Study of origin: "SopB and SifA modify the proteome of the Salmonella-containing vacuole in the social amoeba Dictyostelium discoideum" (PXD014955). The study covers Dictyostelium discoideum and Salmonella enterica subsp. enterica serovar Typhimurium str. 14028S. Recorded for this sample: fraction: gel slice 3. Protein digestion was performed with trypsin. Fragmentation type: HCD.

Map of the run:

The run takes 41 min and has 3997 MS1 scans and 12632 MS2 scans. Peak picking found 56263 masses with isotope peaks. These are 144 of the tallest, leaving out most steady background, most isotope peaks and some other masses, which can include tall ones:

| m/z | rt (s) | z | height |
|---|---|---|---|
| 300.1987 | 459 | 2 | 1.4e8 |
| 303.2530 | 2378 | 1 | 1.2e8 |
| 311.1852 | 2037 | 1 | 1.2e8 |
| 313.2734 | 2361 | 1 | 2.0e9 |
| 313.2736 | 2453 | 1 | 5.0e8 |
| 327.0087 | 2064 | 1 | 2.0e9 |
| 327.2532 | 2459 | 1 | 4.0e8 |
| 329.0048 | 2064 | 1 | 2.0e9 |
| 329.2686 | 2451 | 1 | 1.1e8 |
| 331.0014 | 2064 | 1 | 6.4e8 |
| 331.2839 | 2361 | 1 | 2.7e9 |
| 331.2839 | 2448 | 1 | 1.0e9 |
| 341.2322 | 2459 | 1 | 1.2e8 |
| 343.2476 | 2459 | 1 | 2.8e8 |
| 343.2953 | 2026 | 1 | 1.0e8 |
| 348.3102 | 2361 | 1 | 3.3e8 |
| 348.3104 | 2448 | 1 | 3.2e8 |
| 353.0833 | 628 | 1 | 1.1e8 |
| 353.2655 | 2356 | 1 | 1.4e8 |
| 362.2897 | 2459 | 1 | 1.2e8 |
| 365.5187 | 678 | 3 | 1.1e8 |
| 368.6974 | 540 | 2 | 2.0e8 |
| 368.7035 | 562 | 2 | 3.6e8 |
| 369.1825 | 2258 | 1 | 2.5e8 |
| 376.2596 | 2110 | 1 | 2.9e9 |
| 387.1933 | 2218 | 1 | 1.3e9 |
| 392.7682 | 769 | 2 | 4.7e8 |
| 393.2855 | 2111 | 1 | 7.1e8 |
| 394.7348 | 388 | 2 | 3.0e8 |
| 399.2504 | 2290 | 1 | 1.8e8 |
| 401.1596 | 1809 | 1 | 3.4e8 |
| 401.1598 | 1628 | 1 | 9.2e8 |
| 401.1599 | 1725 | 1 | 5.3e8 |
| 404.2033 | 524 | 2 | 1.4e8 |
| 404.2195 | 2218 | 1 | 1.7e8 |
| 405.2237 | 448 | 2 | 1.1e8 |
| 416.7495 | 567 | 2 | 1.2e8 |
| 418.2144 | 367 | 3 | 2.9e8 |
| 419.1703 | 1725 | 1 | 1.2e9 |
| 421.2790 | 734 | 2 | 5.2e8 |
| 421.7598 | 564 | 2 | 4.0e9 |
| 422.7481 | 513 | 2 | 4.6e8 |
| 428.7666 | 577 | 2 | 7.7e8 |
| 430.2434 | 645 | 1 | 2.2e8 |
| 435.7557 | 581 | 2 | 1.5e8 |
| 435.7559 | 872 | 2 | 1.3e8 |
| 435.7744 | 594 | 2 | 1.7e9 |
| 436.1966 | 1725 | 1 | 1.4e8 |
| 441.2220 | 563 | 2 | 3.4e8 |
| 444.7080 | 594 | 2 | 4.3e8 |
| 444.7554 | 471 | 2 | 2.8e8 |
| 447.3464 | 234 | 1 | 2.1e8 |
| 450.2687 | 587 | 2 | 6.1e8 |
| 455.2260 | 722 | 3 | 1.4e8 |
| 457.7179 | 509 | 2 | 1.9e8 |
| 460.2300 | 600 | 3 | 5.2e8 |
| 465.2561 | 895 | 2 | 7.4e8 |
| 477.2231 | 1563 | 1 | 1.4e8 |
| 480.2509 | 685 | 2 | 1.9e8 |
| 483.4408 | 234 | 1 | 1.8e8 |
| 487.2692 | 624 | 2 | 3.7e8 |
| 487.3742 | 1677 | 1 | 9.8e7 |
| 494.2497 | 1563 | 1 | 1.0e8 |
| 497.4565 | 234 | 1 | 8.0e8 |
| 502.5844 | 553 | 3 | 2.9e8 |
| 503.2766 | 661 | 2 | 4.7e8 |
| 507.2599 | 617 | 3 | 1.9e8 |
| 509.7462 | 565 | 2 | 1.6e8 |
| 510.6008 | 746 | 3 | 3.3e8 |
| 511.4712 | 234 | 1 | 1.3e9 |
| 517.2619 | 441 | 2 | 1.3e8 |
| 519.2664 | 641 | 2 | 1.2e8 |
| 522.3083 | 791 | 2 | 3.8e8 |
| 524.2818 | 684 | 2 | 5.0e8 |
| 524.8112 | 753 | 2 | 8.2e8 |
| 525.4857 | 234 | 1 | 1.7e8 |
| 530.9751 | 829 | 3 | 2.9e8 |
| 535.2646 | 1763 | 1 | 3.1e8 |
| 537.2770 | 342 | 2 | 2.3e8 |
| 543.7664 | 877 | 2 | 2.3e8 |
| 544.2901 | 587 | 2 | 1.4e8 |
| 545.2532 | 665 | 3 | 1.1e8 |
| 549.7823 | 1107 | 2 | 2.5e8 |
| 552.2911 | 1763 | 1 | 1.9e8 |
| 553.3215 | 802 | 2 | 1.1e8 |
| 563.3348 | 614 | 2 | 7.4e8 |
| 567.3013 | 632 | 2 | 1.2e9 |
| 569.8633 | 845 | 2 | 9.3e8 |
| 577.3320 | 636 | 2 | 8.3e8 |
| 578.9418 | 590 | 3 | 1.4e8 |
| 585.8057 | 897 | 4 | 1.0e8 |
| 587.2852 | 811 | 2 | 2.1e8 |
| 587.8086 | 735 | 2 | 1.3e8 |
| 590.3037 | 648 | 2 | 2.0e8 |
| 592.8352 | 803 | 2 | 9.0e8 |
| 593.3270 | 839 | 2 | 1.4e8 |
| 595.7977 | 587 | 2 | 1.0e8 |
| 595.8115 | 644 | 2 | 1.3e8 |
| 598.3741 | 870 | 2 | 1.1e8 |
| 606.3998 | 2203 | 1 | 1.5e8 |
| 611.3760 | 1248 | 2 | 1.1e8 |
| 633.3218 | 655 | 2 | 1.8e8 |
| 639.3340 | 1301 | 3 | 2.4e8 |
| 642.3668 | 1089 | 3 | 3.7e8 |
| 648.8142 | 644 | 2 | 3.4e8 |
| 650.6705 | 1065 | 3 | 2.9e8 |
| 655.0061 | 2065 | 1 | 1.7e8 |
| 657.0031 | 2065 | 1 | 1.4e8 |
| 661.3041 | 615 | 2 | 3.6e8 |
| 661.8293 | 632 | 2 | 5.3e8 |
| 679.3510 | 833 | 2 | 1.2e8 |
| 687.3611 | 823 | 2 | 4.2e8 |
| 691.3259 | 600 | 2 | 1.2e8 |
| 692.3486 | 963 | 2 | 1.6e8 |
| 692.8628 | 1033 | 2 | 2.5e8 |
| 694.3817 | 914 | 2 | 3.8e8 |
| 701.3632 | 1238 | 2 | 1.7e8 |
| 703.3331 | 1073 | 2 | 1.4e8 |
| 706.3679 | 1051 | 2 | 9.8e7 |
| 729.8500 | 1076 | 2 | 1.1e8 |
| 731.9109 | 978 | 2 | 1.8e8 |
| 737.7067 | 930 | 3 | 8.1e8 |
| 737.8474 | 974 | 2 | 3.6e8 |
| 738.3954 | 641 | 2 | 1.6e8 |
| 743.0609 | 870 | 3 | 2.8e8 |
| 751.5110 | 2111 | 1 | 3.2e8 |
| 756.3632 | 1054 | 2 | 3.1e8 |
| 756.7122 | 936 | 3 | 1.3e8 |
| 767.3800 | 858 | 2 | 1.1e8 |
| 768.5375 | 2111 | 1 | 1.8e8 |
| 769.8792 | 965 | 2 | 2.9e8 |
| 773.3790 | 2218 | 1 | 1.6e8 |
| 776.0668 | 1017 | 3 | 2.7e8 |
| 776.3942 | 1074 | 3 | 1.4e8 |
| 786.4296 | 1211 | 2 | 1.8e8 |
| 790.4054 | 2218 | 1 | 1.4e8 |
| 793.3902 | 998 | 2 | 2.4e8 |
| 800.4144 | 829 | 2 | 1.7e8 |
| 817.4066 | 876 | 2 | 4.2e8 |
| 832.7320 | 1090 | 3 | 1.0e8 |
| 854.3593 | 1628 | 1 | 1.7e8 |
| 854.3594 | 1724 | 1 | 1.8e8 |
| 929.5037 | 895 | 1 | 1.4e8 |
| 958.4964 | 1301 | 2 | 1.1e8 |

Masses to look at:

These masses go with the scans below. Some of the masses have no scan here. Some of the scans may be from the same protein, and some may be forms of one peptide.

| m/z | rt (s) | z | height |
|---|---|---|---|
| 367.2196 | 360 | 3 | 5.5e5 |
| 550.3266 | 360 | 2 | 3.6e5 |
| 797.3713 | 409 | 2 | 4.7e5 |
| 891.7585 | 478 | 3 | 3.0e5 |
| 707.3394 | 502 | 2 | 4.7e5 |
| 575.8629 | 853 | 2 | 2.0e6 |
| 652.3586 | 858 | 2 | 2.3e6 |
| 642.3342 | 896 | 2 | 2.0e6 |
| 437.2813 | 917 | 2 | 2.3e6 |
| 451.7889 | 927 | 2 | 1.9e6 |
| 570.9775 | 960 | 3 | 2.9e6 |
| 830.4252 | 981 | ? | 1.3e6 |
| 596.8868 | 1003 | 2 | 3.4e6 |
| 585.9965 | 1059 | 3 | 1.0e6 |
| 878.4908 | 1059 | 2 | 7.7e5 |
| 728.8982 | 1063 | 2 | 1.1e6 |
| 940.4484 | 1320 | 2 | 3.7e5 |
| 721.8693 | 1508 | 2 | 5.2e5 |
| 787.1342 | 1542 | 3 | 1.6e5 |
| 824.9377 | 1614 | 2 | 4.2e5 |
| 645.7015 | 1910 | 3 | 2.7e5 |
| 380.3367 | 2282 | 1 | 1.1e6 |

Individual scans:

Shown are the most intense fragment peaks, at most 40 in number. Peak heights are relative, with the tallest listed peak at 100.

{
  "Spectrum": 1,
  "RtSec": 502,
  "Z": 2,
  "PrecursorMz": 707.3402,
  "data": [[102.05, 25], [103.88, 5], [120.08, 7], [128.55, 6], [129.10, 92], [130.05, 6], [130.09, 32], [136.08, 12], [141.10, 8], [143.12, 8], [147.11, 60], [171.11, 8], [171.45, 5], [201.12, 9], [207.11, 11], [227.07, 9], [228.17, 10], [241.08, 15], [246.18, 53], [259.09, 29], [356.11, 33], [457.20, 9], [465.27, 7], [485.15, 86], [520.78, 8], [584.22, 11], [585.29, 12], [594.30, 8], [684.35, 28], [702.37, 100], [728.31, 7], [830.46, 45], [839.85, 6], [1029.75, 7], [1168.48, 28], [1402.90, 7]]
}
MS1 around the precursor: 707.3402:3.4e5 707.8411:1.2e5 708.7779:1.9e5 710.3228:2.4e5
Likeliest peptide: [Gln->pyro-Glu]-QDEEVKPTEEVK (firm)
Peak assignments:
ion	m/z
y6	702.37
y1-18	129.10
b4	485.15
y1	147.11
y2	246.18
y7	830.46
b3	356.11
y1-17	130.09
int(EE)	259.09
y6-18	684.35
imm. E	102.05
int(EE-18)	241.08
b5	584.22
y2-18	228.17
b2	227.07
y9-18^2	520.78
y8^2	465.27

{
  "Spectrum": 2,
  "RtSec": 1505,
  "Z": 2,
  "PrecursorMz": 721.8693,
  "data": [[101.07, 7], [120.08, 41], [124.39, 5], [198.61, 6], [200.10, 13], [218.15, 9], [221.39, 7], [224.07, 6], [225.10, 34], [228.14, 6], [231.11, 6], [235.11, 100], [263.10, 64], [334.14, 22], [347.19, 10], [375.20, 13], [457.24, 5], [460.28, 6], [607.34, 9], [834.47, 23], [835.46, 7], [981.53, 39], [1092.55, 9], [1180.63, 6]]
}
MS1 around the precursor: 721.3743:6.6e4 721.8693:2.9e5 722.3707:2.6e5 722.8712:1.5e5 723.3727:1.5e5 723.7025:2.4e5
Likeliest peptide: DFAQFLNFIEAK (firm)
Peak assignments:
ion	m/z
a2	235.11
b2	263.10
imm. F	120.08
y8	981.53
y7	834.47
b3	334.14
int(FLN)	375.20
int(AQ)	200.10
y3	347.19
y9-17	1092.55
y5	607.34
y2	218.15
imm. Q	101.07
y10	1180.63
y4	460.28

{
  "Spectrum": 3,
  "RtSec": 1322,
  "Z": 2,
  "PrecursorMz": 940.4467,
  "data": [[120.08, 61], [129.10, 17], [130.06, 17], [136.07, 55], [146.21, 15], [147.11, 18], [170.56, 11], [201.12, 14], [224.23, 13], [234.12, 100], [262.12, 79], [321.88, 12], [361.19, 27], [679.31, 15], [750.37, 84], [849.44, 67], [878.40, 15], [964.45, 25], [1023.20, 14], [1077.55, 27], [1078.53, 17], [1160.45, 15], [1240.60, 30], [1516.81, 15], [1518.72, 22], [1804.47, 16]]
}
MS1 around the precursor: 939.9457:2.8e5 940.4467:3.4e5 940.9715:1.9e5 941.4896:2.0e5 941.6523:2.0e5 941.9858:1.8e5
Likeliest peptide: NFVDYYLDVPYDLSR isolated at M+1 (good)
Peak assignments:
ion	m/z
a2	234.12
y6	750.37
b2	262.12
y7	849.44
imm. F	120.08
imm. Y	136.07
y10	1240.60
b3	361.19
y9	1077.55
y8	964.45
y12	1518.72
int(LS)	201.12

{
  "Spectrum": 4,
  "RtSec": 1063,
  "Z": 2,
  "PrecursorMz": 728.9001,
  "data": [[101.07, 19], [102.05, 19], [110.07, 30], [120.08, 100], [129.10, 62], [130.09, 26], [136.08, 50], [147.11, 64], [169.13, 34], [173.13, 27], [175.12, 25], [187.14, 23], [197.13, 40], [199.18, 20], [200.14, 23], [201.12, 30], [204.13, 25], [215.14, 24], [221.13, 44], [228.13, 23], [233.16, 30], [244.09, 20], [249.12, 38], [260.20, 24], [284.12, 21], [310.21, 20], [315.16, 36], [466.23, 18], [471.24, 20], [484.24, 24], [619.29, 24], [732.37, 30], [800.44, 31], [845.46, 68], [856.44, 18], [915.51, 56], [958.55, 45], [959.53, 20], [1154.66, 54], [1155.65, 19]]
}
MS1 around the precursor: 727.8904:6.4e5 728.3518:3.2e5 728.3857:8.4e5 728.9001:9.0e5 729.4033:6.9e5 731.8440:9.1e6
Likeliest peptide: TSNPVILIDEIDK (firm)
Peak assignments:
ion	m/z
y7	845.46
y1	147.11
y1-18	129.10
y10	1154.66
y8	958.55
y6	732.37
y1-17	130.09
y5	619.29
int(PVI)	310.21
int(LIDE)	471.24
imm. E	102.05

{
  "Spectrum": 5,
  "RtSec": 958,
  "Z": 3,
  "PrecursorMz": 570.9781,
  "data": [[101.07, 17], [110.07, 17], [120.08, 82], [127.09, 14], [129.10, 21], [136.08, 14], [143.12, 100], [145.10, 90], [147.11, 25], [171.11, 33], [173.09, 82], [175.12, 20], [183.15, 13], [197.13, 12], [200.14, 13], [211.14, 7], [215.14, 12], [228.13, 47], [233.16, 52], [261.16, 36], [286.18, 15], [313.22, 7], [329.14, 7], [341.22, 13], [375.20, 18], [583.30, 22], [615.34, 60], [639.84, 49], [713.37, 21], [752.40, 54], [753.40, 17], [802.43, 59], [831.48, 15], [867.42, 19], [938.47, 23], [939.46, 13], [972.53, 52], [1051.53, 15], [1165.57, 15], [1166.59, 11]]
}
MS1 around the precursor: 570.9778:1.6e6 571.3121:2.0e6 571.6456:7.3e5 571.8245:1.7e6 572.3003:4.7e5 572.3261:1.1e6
Likeliest peptide: TALFLNLADHPTIER (firm)
Peak assignments:
ion	m/z
a2	145.10
b2	173.09
imm. F	120.08
y5	615.34
y6	752.40
int(LF-28)	233.16
y11^2	639.84
int(LN)	228.13
int(LF)	261.16
y8	938.47
y10^2	583.30
y12^2	713.37
y1	175.12
y7	867.42
int(FLN)	375.20
imm. H	110.07
b3	286.18
int(LNL)	341.22
int(LN-28)	200.14
int(TI)	215.14
int(TI-18)	197.13

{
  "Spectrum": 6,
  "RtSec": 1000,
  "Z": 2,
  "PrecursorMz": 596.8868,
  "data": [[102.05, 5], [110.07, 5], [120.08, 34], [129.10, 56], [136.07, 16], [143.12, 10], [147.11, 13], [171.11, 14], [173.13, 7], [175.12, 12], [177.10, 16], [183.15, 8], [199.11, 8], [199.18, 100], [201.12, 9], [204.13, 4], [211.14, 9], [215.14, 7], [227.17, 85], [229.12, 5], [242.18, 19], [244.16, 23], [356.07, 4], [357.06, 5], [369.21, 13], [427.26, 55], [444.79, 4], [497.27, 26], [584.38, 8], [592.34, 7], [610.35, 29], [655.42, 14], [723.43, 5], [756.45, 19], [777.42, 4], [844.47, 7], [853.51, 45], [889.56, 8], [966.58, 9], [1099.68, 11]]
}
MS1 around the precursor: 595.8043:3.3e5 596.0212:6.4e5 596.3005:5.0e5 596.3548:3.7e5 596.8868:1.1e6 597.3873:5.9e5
Likeliest peptide: LILPTAVQIPK (firm)
Peak assignments:
ion	m/z
a2	199.18
b2	227.17
y1-18	129.10
y8^2	427.26
y8	853.51
int(PTAVQI)	610.35
int(PTAVQ)	497.27
y2	244.16
y7	756.45
y6	655.42
int(AV)	171.11
y1	147.11
int(PTAV)	369.21
int(AV-28)	143.12
y9	966.58
int(LP)	211.14
y5	584.38
int(LP-28)	183.15
int(PT)	199.11

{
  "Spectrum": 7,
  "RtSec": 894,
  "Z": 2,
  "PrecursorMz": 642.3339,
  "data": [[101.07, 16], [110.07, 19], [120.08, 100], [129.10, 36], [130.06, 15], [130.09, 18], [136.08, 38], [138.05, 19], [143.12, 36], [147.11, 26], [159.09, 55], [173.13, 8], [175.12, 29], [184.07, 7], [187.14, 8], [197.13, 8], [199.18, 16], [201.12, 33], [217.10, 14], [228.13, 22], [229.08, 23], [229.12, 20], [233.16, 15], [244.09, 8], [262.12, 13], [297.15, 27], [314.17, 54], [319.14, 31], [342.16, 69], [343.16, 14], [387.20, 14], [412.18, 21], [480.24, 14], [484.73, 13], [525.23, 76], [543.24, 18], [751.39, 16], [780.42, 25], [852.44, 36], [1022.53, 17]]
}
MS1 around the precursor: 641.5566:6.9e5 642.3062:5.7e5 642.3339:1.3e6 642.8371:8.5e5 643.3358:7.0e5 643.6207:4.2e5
Likeliest peptide: FNGITGTIAFDK (firm)
Peak assignments:
ion	m/z
imm. F	120.08
y8	852.44
y1-18	129.10
b3	319.14
y1	147.11
y1-17	130.09
b10	1022.53
y7	751.39
y4	480.24
b2	262.12

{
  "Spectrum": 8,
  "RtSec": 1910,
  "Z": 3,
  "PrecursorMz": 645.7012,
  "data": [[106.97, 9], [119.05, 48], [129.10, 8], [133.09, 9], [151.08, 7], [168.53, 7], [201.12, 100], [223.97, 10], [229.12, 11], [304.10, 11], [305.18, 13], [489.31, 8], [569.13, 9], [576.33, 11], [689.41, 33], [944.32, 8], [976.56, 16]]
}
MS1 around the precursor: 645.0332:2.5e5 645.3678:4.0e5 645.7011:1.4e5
Likeliest peptide: DISSAGITIVSSLLSLATGK isolated at M+2 (good)
Peak assignments:
ion	m/z
a2	201.12
y7	689.41
y10	976.56
y3	305.18
b2	229.12
y6	576.33
y1-18	129.10

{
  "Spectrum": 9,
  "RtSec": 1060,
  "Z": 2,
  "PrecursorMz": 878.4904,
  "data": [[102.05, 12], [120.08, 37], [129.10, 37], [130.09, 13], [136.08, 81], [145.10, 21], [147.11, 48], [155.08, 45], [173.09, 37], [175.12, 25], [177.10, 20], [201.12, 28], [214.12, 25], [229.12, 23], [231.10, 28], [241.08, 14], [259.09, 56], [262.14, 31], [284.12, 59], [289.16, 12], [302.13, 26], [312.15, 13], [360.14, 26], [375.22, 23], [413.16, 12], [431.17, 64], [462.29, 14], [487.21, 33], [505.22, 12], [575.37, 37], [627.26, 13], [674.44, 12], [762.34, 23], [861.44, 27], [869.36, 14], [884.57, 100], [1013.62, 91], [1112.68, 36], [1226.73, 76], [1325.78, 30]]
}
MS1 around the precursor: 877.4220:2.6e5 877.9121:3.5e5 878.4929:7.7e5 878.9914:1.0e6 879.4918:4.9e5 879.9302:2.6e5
Likeliest peptide: ATEEVNVEPIVLTTIK (firm)
Peak assignments:
ion	m/z
y8	884.57
y9	1013.62
y11	1226.73
b4	431.17
b3-18	284.12
int(EE)	259.09
y1	147.11
b2-18	155.08
b2	173.09
y5	575.37
y1-18	129.10
y10	1112.68
y12	1325.78
int(TE)	231.10
int(EV-28)	201.12
b3	302.13
int(TEE)	360.14
int(VN)	214.12
int(EV)	229.12
a2	145.10
y4	462.29
int(EE-18)	241.08
b6-17	627.26
y1-17	130.09
b4-18	413.16
y6	674.44
imm. E	102.05

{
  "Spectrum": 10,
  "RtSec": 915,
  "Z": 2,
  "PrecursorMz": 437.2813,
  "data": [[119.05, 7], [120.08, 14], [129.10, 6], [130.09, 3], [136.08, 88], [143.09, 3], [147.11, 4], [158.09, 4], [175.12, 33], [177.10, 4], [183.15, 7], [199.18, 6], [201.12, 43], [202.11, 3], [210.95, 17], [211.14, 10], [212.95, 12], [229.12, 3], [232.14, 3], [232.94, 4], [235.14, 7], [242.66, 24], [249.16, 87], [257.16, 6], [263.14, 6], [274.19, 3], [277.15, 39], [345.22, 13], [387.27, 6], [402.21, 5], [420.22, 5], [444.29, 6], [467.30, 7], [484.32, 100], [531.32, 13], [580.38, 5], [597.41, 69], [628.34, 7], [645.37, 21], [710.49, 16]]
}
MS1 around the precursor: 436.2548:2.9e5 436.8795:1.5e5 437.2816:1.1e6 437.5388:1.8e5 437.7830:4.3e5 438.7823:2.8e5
Likeliest peptide: YLLPLVR (firm)
Peak assignments:
ion	m/z
y4	484.32
imm. Y	136.08
a2	249.16
y5	597.41
b2	277.15
y1	175.12
y4^2	242.66
y6	710.49
int(LP)	211.14
y4-17	467.30
int(LP-28)	183.15
y3	387.27
y2-17	257.16
y5-17	580.38
y1-17	158.09
y2	274.19

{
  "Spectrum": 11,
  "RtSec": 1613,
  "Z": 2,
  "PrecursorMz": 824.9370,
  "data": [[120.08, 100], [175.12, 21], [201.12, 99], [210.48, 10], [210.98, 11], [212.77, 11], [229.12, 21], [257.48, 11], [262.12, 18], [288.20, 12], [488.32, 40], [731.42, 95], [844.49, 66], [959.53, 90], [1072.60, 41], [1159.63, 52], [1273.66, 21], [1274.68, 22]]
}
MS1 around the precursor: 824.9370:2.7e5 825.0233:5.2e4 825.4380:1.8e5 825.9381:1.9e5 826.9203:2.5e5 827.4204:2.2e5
Likeliest peptide: DIFNSLDLGWSLLR (firm)
Peak assignments:
ion	m/z
imm. F	120.08
a2	201.12
y6	731.42
y8	959.53
y7	844.49
y10	1159.63
y9	1072.60
y4	488.32
b2	229.12
y1	175.12
int(FN)	262.12
y2	288.20

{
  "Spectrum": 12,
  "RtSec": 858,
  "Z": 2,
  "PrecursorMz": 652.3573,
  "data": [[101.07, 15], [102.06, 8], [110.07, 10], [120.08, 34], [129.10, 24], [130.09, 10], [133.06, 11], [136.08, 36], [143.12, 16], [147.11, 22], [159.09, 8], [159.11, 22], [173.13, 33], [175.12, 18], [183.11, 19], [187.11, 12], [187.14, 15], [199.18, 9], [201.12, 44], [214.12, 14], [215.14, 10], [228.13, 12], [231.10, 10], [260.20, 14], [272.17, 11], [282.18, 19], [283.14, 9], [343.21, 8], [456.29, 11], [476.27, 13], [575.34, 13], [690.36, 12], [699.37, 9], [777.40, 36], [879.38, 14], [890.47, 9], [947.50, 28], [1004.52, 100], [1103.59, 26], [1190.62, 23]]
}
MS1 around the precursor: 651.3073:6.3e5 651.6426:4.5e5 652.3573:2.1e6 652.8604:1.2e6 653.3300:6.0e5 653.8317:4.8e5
Likeliest peptide: ISVGGLSDVSEIK (firm)
Peak assignments:
ion	m/z
y10	1004.52
b2	201.12
y7	777.40
a2	173.13
y9	947.50
y11	1103.59
y1-18	129.10
y12	1190.62
int(SV-28)	159.11
y1	147.11
b2-18	183.11
b3-18	282.18
int(VGG)	214.12
y2	260.20
y4	476.27
y5	575.34
int(GGL)	228.13
y6	690.36
int(SV)	187.11
y1-17	130.09
y8	890.47
imm. E	102.06

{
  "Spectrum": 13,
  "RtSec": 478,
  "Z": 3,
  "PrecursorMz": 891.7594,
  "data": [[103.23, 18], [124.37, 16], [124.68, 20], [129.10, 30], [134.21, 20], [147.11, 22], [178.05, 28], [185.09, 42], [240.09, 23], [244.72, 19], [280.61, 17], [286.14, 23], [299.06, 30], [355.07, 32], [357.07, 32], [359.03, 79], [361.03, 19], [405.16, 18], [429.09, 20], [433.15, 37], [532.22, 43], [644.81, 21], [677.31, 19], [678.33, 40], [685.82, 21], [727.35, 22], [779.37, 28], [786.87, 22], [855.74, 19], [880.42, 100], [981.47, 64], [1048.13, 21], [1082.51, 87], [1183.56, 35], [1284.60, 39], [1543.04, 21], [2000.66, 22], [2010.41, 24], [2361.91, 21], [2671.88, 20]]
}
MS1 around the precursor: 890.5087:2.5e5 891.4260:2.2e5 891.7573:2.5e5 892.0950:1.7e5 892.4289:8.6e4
Likeliest peptide: SSEEVKPVESNTTTTTTTTSSEEVK isolated at M+1 (good)
Peak assignments:
ion	m/z
y8	880.42
y10	1082.51
y9	981.47
b5	532.22
y6	678.33
y12	1284.60
b4	433.15
y11	1183.56
y1-18	129.10
y7	779.37
y1	147.11
b15-18^2	786.87
b13-18^2	685.82
a4	405.16

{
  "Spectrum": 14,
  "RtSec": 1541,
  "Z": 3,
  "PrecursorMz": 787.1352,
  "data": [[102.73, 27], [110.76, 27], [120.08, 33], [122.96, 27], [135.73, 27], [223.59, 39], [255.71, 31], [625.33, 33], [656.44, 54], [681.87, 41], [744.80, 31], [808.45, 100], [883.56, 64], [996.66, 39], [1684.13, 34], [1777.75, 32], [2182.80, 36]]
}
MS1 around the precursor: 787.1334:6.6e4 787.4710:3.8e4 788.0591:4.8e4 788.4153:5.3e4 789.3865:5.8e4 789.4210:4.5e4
Likeliest peptide: RPVLQVDPSQELINIALIALR isolated at M+1 (good)
Peak assignments:
ion	m/z
b7	808.45
y8	883.56
y6	656.44
b12^2	681.87
y9	996.66
b11^2	625.33

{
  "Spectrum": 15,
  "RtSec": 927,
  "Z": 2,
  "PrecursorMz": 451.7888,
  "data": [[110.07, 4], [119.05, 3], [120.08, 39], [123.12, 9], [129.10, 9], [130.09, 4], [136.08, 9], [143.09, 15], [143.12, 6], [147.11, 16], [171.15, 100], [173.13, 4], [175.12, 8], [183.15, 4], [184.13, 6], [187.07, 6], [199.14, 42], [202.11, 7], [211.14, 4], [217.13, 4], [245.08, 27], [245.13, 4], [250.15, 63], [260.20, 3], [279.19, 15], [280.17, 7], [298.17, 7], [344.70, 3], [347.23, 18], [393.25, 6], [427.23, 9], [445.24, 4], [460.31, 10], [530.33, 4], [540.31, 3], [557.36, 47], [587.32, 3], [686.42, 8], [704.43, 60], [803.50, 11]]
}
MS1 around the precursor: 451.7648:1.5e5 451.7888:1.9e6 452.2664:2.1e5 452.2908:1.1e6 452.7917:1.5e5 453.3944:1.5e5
Likeliest peptide: VVFPLSIK (firm)
Peak assignments:
ion	m/z
a2	171.15
y6	704.43
y5	557.36
b2	199.14
imm. F	120.08
y3	347.23
y1	147.11
y5^2	279.19
y7	803.50
y4	460.31
y1-18	129.10
y6-18	686.42
int(PLS-18)	280.17
int(PLS)	298.17
y7-18^2	393.25
int(FPLS)	445.24
y1-17	130.09
int(PL)	211.14
int(FP)	245.13
int(FP-28)	217.13
int(PL-28)	183.15
y2	260.20

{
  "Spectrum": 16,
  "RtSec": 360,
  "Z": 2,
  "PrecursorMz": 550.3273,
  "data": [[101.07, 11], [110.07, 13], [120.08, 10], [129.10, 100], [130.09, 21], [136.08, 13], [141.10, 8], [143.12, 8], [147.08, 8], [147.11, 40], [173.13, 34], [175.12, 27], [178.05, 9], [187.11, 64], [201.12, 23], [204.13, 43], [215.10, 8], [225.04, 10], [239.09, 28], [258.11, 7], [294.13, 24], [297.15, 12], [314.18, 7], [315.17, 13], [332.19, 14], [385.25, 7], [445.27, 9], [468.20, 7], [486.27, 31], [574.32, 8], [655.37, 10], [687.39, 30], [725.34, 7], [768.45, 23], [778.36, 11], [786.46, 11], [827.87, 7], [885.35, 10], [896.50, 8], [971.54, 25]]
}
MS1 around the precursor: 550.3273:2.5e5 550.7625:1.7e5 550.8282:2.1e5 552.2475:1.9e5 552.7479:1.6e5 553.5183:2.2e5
Likeliest peptide: KGQVLEIQGK (firm)
Peak assignments:
ion	m/z
y1-18	129.10
y2-17	187.11
y2	204.13
y1	147.11
y6	687.39
y9	971.54
b7	768.45
y1-17	130.09
y3	332.19
y3-17	315.17
b3-17	297.15
y7	786.46
imm. Q	101.07
b6	655.37
y4	445.27
b8	896.50
y5	574.32
b3	314.18

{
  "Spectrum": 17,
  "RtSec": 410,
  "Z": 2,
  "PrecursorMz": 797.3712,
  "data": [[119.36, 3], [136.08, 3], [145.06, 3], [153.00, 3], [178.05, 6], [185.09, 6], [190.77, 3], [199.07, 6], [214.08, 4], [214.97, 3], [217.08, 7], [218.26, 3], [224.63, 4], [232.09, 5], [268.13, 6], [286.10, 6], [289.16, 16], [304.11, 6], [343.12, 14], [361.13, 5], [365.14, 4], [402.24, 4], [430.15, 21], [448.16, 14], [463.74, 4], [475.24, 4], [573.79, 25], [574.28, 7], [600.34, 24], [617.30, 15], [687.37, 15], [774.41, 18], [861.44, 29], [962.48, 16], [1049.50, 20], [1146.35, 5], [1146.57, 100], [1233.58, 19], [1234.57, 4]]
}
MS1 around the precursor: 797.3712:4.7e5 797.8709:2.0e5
Likeliest peptide: SGSESPSTSSSPTLGGR (firm)
Peak assignments:
ion	m/z
y12	1146.57
y9	861.44
y12^2	573.79
y6	600.34
b5-18	430.15
y11	1049.50
y13	1233.58
y8	774.41
y10	962.48
y3	289.16
y13^2	617.30
y7	687.37
b4-18	343.12
b5	448.16
int(SE)	217.08
int(SES)	304.11
int(SES-18)	286.10
int(SE-18)	199.07
int(SP)	185.09
b3	232.09
b4	361.13
b3-18	214.08
y4	402.24
b2	145.06

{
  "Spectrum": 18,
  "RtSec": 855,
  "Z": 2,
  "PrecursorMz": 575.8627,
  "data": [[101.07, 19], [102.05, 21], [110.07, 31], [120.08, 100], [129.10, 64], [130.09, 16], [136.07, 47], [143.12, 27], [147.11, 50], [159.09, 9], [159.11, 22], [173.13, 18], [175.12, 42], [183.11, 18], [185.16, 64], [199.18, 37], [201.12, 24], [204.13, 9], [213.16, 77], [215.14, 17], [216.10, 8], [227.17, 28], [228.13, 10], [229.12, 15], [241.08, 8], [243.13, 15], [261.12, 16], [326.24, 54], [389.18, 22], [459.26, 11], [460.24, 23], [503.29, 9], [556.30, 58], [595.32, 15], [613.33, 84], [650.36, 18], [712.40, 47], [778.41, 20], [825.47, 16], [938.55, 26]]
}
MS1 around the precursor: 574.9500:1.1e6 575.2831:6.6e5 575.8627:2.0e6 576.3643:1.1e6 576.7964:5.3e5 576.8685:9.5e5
Likeliest peptide: VILLVGPPGTGK (firm)
Peak assignments:
ion	m/z
y7	613.33
b2	213.16
y1-18	129.10
a2	185.16
y6	556.30
b3	326.24
y1	147.11
y8	712.40
int(IL-28)	199.18
int(IL)	227.17
y1-17	130.09
y9	825.47
y7-18	595.32
y5	459.26
y2	204.13
int(GTG)	216.10

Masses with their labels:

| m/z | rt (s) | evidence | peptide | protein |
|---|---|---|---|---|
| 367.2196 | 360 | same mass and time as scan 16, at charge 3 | KGQVLEIQGK | vatB |
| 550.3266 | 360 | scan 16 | KGQVLEIQGK | vatB |
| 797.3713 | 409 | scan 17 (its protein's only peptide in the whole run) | SGSESPSTSSSPTLGGR | Phosphatidylinositol-4-phosphate 5-kinase family protein (Q556H0) (rests on one peptide) |
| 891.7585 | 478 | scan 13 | SSEEVKPVESNTTTTTTTTSSEEVK isolated at M+1 | Hemerythrin-like domain-containing protein (Q55F29) |
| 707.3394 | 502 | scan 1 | [Gln->pyro-Glu]-QDEEVKPTEEVK | Hemerythrin-like domain-containing protein (Q55F29) |
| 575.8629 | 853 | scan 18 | VILLVGPPGTGK | DDB_0217928 |
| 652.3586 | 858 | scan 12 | ISVGGLSDVSEIK | DDB_0217928 |
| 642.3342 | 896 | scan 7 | FNGITGTIAFDK | grlE |
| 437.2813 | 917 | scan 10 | YLLPLVR | DDB_0217928 |
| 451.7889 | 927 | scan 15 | VVFPLSIK | Hemerythrin-like domain-containing protein (Q55F29) |
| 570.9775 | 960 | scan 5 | TALFLNLADHPTIER | vatB |
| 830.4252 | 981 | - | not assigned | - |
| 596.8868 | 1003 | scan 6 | LILPTAVQIPK | Hemerythrin-like domain-containing protein (Q55F29) |
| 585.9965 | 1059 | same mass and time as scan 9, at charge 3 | ATEEVNVEPIVLTTIK | Hemerythrin-like domain-containing protein (Q55F29) |
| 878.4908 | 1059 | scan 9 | ATEEVNVEPIVLTTIK | Hemerythrin-like domain-containing protein (Q55F29) |
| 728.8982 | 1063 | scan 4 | TSNPVILIDEIDK | DDB_0217928 (or a close relative) |
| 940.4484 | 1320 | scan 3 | NFVDYYLDVPYDLSR isolated at M+1 | DDB_0217928 |
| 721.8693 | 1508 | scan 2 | DFAQFLNFIEAK | Hemerythrin-like domain-containing protein (Q55F29) |
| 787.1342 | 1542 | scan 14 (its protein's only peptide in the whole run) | RPVLQVDPSQELINIALIALR isolated at M+1 | Phosphatidylinositol-4-phosphate 5-kinase family protein (Q556H0) (rests on one peptide) |
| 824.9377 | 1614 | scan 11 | DIFNSLDLGWSLLR | vatB |
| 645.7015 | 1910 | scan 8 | DISSAGITIVSSLLSLATGK isolated at M+2 | DDB_0217928 |
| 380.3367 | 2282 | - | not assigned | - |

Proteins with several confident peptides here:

- Scans 1, 2, 6, 9, 13 and 15: 6 peptides of Hemerythrin-like domain-containing protein (DDB_G0269048, Q55F29). These scans cover residues 109-120, 263-278, 440-450, 504-511, 513-524 and 617-641 of its 668 residues.
- Scans 3, 4, 8, 10, 12 and 18: 6 peptides of Lon protease homolog, mitochondrial 2 (DDB_0217928, Q550C8). These scans cover residues 386-397, 415-427, 450-462, 486-500, 541-547 and 708-727 of its 836 residues. 1 of the peptides could also come from a close relative.
- Scans 5, 11 and 16: 3 peptides of V-type proton ATPase subunit B (vatB, Q76NU1). These scans cover residues 59-68, 234-248 and 449-462 of its 493 residues.
- Scans 14 and 17: 2 peptides of Phosphatidylinositol-4-phosphate 5-kinase family protein (DDB_G0272638, Q556H0). These scans cover residues 310-330 and 582-598 of its 1079 residues.